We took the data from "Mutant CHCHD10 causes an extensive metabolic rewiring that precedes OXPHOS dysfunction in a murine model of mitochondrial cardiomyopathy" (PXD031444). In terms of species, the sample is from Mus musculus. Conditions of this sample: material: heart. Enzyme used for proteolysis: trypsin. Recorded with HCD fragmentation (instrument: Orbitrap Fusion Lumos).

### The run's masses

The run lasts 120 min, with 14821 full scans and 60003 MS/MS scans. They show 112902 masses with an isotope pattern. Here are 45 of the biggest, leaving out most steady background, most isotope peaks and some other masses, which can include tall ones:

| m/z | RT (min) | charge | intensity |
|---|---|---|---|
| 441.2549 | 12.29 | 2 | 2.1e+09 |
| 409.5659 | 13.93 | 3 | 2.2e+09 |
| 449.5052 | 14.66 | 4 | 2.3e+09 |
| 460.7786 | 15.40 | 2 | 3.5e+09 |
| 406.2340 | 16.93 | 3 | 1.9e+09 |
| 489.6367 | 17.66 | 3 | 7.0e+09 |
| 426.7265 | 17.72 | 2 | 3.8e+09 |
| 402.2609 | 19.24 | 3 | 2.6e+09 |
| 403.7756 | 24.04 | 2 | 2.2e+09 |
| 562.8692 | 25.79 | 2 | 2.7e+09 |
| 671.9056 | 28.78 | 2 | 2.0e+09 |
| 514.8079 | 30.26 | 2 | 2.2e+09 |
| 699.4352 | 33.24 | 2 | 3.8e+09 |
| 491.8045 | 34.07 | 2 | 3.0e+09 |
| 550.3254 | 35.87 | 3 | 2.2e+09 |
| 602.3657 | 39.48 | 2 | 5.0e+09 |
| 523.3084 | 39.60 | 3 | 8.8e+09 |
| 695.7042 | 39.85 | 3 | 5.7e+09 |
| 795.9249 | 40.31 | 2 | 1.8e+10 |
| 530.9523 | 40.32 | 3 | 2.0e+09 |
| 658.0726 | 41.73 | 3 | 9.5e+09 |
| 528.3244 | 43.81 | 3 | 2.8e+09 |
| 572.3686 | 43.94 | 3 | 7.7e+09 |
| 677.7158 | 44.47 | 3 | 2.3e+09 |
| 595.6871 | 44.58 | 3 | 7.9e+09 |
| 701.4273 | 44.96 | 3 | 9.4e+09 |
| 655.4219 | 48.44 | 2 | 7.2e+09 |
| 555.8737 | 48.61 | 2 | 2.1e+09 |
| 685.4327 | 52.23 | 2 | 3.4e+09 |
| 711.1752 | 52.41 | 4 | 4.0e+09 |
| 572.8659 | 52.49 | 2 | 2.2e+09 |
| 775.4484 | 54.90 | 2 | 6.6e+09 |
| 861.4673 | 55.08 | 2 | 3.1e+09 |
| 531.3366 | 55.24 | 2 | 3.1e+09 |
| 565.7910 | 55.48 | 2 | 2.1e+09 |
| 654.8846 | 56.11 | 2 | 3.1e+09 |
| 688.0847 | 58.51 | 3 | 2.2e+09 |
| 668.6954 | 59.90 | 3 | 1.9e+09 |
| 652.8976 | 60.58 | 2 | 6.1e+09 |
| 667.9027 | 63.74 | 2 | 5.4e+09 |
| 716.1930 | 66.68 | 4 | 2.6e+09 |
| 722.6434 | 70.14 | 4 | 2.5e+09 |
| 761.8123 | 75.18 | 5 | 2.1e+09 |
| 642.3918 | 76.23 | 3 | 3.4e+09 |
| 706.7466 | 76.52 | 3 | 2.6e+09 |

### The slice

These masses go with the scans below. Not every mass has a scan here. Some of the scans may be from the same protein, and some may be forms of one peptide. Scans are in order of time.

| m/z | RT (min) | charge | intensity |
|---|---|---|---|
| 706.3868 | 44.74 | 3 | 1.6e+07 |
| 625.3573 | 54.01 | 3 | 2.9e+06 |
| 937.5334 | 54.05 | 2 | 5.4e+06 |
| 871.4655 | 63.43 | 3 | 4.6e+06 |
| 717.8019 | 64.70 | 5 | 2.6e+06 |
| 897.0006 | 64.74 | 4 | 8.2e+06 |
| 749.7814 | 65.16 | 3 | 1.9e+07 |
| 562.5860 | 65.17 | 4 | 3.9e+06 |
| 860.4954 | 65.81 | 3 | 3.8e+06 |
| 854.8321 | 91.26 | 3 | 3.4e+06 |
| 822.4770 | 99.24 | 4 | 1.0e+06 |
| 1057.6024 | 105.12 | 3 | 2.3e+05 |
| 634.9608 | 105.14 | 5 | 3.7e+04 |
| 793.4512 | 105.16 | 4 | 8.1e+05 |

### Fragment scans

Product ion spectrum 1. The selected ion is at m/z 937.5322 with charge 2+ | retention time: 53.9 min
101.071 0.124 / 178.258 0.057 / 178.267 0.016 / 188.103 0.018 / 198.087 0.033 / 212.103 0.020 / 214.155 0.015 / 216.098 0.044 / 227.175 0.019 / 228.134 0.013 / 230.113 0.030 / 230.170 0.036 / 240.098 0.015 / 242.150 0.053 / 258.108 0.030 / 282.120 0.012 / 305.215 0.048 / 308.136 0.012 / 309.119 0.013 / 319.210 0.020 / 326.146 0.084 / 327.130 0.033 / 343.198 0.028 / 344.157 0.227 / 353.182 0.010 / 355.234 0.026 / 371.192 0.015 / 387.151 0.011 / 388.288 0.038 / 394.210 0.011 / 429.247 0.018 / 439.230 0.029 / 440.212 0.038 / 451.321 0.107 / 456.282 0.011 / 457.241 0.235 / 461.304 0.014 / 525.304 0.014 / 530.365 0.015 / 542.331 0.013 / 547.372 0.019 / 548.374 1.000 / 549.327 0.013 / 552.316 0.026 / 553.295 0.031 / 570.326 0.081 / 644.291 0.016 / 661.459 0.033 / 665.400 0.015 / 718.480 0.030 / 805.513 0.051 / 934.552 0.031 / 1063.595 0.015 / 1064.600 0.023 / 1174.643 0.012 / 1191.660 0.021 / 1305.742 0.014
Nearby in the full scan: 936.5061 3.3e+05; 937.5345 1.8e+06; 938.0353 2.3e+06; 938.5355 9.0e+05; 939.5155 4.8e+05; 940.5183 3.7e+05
Ion assignments: {"Imm-Q": 101.07, "a2": 188.10, "b2-H2O": 198.09, "internal-TQ-H2O": 212.10, "internal-QI-CO": 214.16, "b2": 216.10, "internal-II": 227.18, "internal-TQ": 230.11, "internal-QE-H2O": 240.10, "internal-QI": 242.15, "internal-QE": 258.11, "whole tag": 305.22, "b3-H2O": 326.15, "b3-NH3": 327.13, "internal-TQI": 343.20, "b3": 344.16, "internal-IQE-H2O": 353.18, "internal-QII": 355.23, "internal-IQE": 371.19, "internal-QEE": 387.15, "a4": 429.25, "b4-H2O": 439.23, "b4-NH3": 440.21, "y1": 451.32, "internal-TQII": 456.28, "b4": 457.24, "y2-H2O": 530.37, "a5": 542.33, "y2": 548.37, "b5-H2O": 552.32, "b5-NH3": 553.30, "b5": 570.33, "y3": 661.46, "b6-H2O": 665.40, "y4": 718.48, "y5": 805.51, "y6": 934.55, "y7": 1063.60, "y8": 1191.66}
Rank 1: NTQIIIQEESGIPK[TMTpro]
Probability correct: 0.99

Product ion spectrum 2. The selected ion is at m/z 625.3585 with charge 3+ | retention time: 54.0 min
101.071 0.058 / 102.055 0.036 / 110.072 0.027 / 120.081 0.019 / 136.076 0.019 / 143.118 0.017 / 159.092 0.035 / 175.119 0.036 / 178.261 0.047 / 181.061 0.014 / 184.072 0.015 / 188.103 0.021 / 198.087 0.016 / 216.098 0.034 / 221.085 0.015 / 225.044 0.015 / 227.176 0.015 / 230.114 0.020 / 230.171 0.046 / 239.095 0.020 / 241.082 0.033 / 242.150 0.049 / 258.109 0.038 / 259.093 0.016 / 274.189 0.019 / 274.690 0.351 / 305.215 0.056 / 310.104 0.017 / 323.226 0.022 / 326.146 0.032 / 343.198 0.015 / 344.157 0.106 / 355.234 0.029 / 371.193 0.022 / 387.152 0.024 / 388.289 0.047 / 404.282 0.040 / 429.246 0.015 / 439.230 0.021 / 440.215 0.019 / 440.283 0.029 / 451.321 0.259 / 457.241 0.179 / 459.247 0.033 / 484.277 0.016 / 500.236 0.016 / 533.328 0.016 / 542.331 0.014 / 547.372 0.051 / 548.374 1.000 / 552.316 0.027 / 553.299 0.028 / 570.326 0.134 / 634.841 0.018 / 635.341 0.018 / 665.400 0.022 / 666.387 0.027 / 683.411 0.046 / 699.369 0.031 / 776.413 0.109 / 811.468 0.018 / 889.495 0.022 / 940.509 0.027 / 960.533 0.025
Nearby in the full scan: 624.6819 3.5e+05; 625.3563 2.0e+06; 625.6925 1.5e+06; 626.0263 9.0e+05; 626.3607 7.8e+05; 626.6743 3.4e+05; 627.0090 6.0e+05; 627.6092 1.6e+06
Same neutral mass as scan 1, at another charge and at about the same time. The peaks in common include that scan's b2, b3, b4, b5, y1 and y2.
Ion assignments: {"Imm-Q": 101.07, "Imm-E": 102.06, "a2": 188.10, "b2-H2O": 198.09, "b2": 216.10, "internal-II": 227.18, "internal-TQ": 230.11, "internal-EE-H2O": 241.08, "internal-QI": 242.15, "internal-QE": 258.11, "internal-EE": 259.09, "y2++": 274.69, "whole tag": 305.22, "b3-H2O": 326.15, "internal-TQI": 343.20, "b3": 344.16, "internal-QII": 355.23, "internal-IQE": 371.19, "internal-QEE": 387.15, "a4": 429.25, "b4-H2O": 439.23, "b4-NH3": 440.22, "y1": 451.32, "b4": 457.24, "internal-IIQE": 484.28, "internal-IQEE": 500.24, "a5": 542.33, "y2": 548.37, "b5-H2O": 552.32, "b5-NH3": 553.30, "b5": 570.33, "b6-H2O": 665.40, "b6-NH3": 666.39, "b6": 683.41, "b7": 811.47, "b8": 940.51}
Rank 1: NTQIIIQEESGIPK[TMTpro]
Probability correct: 0.99

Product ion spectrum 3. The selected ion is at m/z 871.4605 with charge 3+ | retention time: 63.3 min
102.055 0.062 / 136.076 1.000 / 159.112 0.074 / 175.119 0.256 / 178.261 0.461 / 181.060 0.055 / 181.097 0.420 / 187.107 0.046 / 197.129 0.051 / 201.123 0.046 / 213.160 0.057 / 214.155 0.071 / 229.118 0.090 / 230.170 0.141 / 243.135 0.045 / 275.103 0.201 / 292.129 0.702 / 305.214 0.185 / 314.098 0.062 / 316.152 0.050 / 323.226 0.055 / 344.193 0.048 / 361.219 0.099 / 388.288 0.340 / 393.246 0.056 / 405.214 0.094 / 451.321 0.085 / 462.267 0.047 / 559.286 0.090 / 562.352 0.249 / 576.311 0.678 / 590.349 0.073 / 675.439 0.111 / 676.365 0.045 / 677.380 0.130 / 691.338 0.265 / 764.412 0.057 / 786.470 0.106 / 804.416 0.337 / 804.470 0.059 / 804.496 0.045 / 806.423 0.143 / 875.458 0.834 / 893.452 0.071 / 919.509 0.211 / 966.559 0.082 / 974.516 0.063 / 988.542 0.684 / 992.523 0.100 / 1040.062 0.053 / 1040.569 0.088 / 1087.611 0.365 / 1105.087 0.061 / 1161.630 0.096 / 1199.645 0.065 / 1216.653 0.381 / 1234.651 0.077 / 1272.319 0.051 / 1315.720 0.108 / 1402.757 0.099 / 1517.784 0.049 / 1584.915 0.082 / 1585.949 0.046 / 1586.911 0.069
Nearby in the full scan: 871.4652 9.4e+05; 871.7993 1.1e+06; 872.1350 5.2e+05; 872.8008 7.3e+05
Ion assignments: {"Imm-E": 102.06, "Imm-Y": 136.08, "internal-SV-CO": 159.11, "y1": 175.12, "internal-SV": 187.11, "internal-VE-CO": 201.12, "internal-VL": 213.16, "internal-VE": 229.12, "internal-LE": 243.14, "b2-NH3": 275.10, "b2": 292.13, "whole tag": 305.21, "internal-SVE": 316.15, "y3-NH3": 344.19, "y3": 361.22, "b3": 405.21, "y4": 462.27, "y5-NH3": 559.29, "internal-EK[TMTpro]": 562.35, "y5": 576.31, "internal-LEK[TMTpro]": 675.44, "internal-K[TMTpro]ED": 677.38, "y6": 691.34, "internal-K[TMTpro]EDS": 764.41, "y7": 804.42, "internal-EK[TMTpro]ED": 806.42, "y8": 875.46, "b5": 966.56, "y9": 988.54, "y16++": 1040.06, "y16++ iso1": 1040.57, "y10": 1087.61, "y11": 1216.65, "y12": 1315.72, "y13": 1402.76, "y14": 1517.78}
Rank 1: YQLEK[TMTpro]EDSVEVLAIDNTSVR
Probability correct: 0.99

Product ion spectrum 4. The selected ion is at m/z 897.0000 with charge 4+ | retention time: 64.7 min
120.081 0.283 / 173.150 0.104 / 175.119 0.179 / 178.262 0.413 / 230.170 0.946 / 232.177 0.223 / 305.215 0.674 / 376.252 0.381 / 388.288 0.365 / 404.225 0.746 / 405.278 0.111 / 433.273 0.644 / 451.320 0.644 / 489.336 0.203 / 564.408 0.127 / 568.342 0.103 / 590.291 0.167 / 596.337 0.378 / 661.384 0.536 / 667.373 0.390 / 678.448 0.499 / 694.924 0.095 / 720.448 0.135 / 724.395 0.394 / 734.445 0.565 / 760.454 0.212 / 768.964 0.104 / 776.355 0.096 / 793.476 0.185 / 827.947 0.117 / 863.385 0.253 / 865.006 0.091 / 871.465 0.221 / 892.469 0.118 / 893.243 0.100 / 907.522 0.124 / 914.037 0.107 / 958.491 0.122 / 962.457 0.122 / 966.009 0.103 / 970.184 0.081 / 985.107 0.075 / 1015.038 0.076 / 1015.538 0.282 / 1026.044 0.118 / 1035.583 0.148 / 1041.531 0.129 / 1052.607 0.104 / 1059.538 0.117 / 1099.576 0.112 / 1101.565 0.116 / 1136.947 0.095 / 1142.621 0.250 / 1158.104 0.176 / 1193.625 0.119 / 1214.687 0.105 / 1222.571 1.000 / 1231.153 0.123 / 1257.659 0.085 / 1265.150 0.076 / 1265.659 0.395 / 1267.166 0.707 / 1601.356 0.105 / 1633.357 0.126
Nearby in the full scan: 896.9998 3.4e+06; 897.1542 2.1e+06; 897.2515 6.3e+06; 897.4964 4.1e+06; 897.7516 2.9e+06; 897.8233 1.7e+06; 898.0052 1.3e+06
Ion assignments: {"Imm-F": 120.08, "whole tag": 305.22, "a1": 405.28, "b1": 433.27, "y1": 451.32, "y2": 564.41, "a2": 568.34, "b2": 596.34, "b3": 667.37, "y3": 678.45, "y6++": 694.92, "b4": 724.40, "y4": 793.48, "b5": 871.47, "b6": 958.49, "b7-H2O": 1041.53, "b7": 1059.54}
Rank 1: [TMTpro]-QYAGFSTVEESNK[TMTpro]FYK[TMTpro]DNIK[TMTpro]
Probability correct: 0.99
Another precursor seems to contribute: [TMTpro]-AIGDVFQK[TMTpro]PYVSGEADAASR, charge 3, m/z 897.15; its peaks: y1 175.12, y4 404.23, b2 489.34, y6 590.29, b4 661.38, b5 760.45, y8 776.36, y9 863.39, b6 907.52, y10 962.46, b7 1035.58, y12 1222.57

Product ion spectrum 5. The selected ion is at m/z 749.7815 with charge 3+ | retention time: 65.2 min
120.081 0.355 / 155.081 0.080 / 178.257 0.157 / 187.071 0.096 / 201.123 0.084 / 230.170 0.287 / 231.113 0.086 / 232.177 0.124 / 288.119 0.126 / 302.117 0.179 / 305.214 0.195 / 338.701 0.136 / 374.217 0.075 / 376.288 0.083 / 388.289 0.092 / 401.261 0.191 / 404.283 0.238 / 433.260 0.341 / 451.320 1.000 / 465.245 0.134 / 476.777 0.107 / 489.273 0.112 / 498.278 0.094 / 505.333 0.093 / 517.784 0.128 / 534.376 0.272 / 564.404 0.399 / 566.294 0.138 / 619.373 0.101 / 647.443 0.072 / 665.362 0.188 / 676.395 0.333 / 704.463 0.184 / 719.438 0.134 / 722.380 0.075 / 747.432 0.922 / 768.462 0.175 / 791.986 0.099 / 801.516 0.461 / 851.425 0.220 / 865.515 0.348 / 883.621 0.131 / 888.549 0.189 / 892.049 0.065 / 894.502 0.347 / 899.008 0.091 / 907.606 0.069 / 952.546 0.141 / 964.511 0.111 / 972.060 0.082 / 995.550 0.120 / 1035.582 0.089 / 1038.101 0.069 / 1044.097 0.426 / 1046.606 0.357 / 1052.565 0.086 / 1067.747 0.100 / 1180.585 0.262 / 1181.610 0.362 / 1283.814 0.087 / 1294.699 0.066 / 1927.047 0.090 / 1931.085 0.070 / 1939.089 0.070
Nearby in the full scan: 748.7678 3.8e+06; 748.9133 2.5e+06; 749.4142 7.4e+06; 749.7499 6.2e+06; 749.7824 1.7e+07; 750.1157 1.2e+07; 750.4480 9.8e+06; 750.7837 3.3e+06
Ion assignments: {"internal-TDA": 288.12, "whole tag": 305.21, "y1": 451.32, "b1": 465.25, "y4++": 534.38, "b2": 566.29, "b3": 665.36, "b4": 722.38, "y9++": 791.99, "b5": 851.43, "y2": 883.62, "y11++": 892.05, "b11++": 899.01, "b6": 964.51, "y4": 1067.75, "b8": 1180.59, "y6": 1283.81}
Rank 1: [TMTpro]-C[Carbamidomethyl]TVGEITDALK[TMTpro]K[TMTpro]
Probability correct: 0.99
Another precursor seems to contribute: [TMTpro]-VTNGAFTGEISPGM[Oxidation]IK[TMTpro], charge 3, m/z 749.41; its peaks: b2 505.33, y2 564.40, b3 619.37, b4 676.40, b5 747.43, y4 768.46, y5 865.52, b6 894.50, y6 952.55, b7 995.55, b8 1052.57, b9 1181.61, b10 1294.70

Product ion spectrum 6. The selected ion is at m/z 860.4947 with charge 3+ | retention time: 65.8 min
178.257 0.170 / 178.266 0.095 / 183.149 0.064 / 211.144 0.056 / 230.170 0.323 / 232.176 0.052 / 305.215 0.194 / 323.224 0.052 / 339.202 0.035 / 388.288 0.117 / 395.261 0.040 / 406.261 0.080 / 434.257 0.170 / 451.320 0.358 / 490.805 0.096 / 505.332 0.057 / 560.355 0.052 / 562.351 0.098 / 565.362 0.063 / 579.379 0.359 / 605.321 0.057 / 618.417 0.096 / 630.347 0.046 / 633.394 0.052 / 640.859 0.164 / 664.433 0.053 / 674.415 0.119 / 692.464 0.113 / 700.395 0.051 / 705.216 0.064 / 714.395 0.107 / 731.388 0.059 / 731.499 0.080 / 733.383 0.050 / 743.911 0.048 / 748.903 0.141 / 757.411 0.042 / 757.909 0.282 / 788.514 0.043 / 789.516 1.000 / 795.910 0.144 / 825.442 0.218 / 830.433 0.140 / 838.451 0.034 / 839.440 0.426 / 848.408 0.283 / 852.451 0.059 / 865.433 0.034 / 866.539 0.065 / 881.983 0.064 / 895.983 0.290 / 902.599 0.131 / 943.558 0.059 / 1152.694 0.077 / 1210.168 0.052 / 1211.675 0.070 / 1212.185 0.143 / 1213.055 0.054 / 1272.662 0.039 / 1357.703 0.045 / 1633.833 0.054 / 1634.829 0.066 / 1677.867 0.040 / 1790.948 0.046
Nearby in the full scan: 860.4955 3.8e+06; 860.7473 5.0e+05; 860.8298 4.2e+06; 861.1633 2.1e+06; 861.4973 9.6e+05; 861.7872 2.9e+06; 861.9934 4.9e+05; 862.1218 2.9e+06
Ion assignments: {"internal-LP-CO": 183.15, "internal-LP": 211.14, "whole tag": 305.22, "internal-PIQ": 339.20, "y4++": 395.26, "a1": 406.26, "b1": 434.26, "y1": 451.32, "y2-NH3": 562.35, "y2": 579.38, "b3": 605.32, "b6++": 640.86, "y3": 692.46, "b7++": 714.40, "b4": 733.38, "b8-H2O++": 748.90, "b8++": 757.91, "y4": 789.52, "b9-H2O++": 830.43, "b9++": 839.44, "b5": 848.41, "y9++": 866.54, "b10++": 895.98, "y5": 902.60, "y7": 1152.69, "b9": 1677.87, "b10": 1790.95}
Rank 1: [TMTpro]-EGNQDK[TMTpro]FSYLPIQK[TMTpro]
Probability correct: 0.99

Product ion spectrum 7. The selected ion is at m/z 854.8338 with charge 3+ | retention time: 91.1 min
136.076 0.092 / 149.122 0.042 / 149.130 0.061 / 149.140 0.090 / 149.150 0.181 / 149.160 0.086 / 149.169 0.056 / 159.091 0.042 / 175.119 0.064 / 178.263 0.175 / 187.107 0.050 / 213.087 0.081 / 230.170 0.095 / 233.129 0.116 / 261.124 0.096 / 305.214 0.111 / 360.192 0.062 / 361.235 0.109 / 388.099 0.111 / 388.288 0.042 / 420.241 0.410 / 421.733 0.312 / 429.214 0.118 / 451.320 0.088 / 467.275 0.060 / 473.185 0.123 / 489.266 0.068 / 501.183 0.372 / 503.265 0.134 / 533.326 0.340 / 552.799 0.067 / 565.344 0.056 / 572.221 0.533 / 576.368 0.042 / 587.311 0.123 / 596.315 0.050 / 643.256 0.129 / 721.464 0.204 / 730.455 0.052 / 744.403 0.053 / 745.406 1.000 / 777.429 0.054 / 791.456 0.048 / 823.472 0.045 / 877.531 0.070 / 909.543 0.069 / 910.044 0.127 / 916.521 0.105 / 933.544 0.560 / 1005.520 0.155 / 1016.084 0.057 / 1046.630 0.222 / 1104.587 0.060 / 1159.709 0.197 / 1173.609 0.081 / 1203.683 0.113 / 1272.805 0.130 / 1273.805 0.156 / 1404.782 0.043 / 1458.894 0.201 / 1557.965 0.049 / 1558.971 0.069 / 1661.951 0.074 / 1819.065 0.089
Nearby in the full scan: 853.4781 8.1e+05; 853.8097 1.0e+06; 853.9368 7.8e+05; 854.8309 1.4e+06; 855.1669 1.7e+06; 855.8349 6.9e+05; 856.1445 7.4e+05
Ion assignments: {"Imm-Y": 136.08, "y1": 175.12, "internal-VS": 187.11, "internal-PD": 213.09, "internal-PY-CO": 233.13, "internal-PY": 261.12, "whole tag": 305.21, "internal-PYV": 360.19, "y3++": 361.24, "b1": 420.24, "y5++": 467.28, "b2": 533.33, "y3": 721.46, "b4": 745.41, "y13++": 909.54, "y13++ iso1": 910.04, "y5-NH3": 916.52, "y5": 933.54, "b6": 1005.52, "y6": 1046.63, "b7": 1104.59, "y7": 1159.71, "b8-H2O": 1173.61, "y8": 1272.81, "y8 iso1": 1273.81, "y10": 1458.89, "y11": 1557.97, "y11 iso1": 1558.97}
Rank 1: [TMTpro]-DLPDPYVSVLLLPDK[TMTpro]NR
Probability correct: 0.99

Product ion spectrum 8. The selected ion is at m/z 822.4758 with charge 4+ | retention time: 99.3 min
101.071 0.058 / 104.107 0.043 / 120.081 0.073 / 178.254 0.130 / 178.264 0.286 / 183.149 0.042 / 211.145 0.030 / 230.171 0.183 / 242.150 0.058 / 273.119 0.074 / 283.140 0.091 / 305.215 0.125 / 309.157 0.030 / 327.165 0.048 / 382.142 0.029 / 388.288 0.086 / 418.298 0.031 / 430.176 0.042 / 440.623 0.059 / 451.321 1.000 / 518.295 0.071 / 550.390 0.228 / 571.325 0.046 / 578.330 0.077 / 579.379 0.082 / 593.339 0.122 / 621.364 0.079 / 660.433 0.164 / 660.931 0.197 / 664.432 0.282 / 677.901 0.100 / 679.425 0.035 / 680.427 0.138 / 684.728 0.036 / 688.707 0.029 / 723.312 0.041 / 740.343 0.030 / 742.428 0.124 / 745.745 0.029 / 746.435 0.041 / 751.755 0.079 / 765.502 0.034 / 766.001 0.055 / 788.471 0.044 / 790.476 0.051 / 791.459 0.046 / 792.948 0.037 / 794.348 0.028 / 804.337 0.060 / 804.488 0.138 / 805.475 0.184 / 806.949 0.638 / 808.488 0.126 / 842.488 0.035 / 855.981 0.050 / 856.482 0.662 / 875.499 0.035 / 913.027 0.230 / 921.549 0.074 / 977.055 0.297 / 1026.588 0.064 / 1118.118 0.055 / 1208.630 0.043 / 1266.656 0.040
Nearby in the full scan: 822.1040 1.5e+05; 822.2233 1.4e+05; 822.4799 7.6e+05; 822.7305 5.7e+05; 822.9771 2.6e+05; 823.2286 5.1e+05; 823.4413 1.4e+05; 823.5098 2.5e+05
Ion assignments: {"Imm-Q": 101.07, "internal-LQ": 242.15, "whole tag": 305.22, "b1": 418.30, "y1": 451.32, "y2": 579.38, "b9++": 621.36, "b10++": 677.90, "y3": 680.43, "b11++": 742.43, "y11++": 788.47, "y4-H2O": 790.48, "y4-NH3": 791.46, "b12++": 806.95, "y4": 808.49, "b13++": 856.48, "b14++": 913.03, "b15++": 977.06, "b16++": 1026.59, "b18-H2O++": 1118.12}
Rank 1: [TMTpro]-LTPRPTAAELEEVLQVNSLIQTQK[TMTpro]
Probability correct: 0.99

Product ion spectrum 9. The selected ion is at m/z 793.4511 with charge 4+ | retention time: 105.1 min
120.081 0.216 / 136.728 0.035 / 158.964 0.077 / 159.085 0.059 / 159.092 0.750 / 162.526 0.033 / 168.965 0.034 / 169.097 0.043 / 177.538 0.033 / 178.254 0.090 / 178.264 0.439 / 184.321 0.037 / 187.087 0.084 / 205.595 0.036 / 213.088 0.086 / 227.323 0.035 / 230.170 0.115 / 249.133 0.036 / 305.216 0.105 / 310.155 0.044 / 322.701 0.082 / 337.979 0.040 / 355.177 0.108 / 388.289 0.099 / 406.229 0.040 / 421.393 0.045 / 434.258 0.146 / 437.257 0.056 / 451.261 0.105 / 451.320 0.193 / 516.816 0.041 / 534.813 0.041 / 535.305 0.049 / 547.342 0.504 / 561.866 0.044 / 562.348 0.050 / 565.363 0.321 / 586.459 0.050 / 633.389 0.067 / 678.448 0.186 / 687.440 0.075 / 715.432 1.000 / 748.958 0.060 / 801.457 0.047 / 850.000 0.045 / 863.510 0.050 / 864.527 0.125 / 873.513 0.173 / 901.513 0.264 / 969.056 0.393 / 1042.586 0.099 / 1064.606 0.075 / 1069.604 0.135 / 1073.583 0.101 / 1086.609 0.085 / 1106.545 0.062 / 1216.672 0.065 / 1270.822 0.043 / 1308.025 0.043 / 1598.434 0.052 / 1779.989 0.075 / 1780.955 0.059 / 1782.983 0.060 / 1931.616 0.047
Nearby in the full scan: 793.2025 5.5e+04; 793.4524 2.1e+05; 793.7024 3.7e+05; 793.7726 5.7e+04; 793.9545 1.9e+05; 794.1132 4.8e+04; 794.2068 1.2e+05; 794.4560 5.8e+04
Ion assignments: {"Imm-F": 120.08, "Imm-W": 159.09, "internal-PA": 169.10, "internal-PD": 213.09, "whole tag": 305.22, "internal-PAW": 355.18, "b1": 434.26, "y1": 451.32, "b2": 547.34, "y2": 565.36, "internal-EK[TMTpro]A": 633.39, "y3": 678.45, "a4": 687.44, "b4": 715.43, "y7++": 748.96, "y4": 864.53, "a5": 873.51, "b5": 901.51, "y11++": 969.06, "y12++": 1042.59, "y6": 1064.61, "b7-H2O": 1069.60, "b8-H2O": 1216.67}
Rank 1: [TMTpro]-ELPAWVSFPDVEK[TMTpro]AEWLNK[TMTpro]
Probability correct: 0.99

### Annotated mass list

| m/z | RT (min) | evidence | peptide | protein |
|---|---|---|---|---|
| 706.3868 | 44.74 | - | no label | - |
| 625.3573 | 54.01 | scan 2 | NTQIIIQEESGIPK[TMTpro] | Mmut |
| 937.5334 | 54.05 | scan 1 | NTQIIIQEESGIPK[TMTpro] | Mmut |
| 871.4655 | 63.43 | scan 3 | YQLEK[TMTpro]EDSVEVLAIDNTSVR | Mmut |
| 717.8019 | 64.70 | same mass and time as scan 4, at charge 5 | [TMTpro]-QYAGFSTVEESNK[TMTpro]FYK[TMTpro]DNIK[TMTpro] | Mmut |
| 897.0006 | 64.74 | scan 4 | [TMTpro]-QYAGFSTVEESNK[TMTpro]FYK[TMTpro]DNIK[TMTpro] | Mmut |
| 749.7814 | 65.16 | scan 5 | [TMTpro]-C[Carbamidomethyl]TVGEITDALK[TMTpro]K[TMTpro] | Mmut |
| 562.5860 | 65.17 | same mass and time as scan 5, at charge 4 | [TMTpro]-C[Carbamidomethyl]TVGEITDALK[TMTpro]K[TMTpro] | Mmut |
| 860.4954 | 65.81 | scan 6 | [TMTpro]-EGNQDK[TMTpro]FSYLPIQK[TMTpro] | Itga6 |
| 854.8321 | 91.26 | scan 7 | [TMTpro]-DLPDPYVSVLLLPDK[TMTpro]NR | Esyt1 |
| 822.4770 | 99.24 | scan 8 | [TMTpro]-LTPRPTAAELEEVLQVNSLIQTQK[TMTpro] | Esyt1 |
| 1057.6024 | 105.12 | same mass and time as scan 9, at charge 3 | [TMTpro]-ELPAWVSFPDVEK[TMTpro]AEWLNK[TMTpro] | Esyt1 |
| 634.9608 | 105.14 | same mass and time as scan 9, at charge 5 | [TMTpro]-ELPAWVSFPDVEK[TMTpro]AEWLNK[TMTpro] | Esyt1 |
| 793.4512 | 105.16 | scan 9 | [TMTpro]-ELPAWVSFPDVEK[TMTpro]AEWLNK[TMTpro] | Esyt1 |

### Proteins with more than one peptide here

- Scans 1, 2, 3, 4 and 5: 4 peptides of Methylmalonyl-CoA mutase, mitochondrial (Mmut, P16332). These scans cover residues 107-126, 405-418, 490-509 and 558-569 of its 748 residues.
- Scans 7, 8 and 9: 3 peptides of Extended synaptotagmin-1 (Esyt1, Q3U7R1). These scans cover residues 116-134, 755-778 and 992-1008 of its 1092 residues.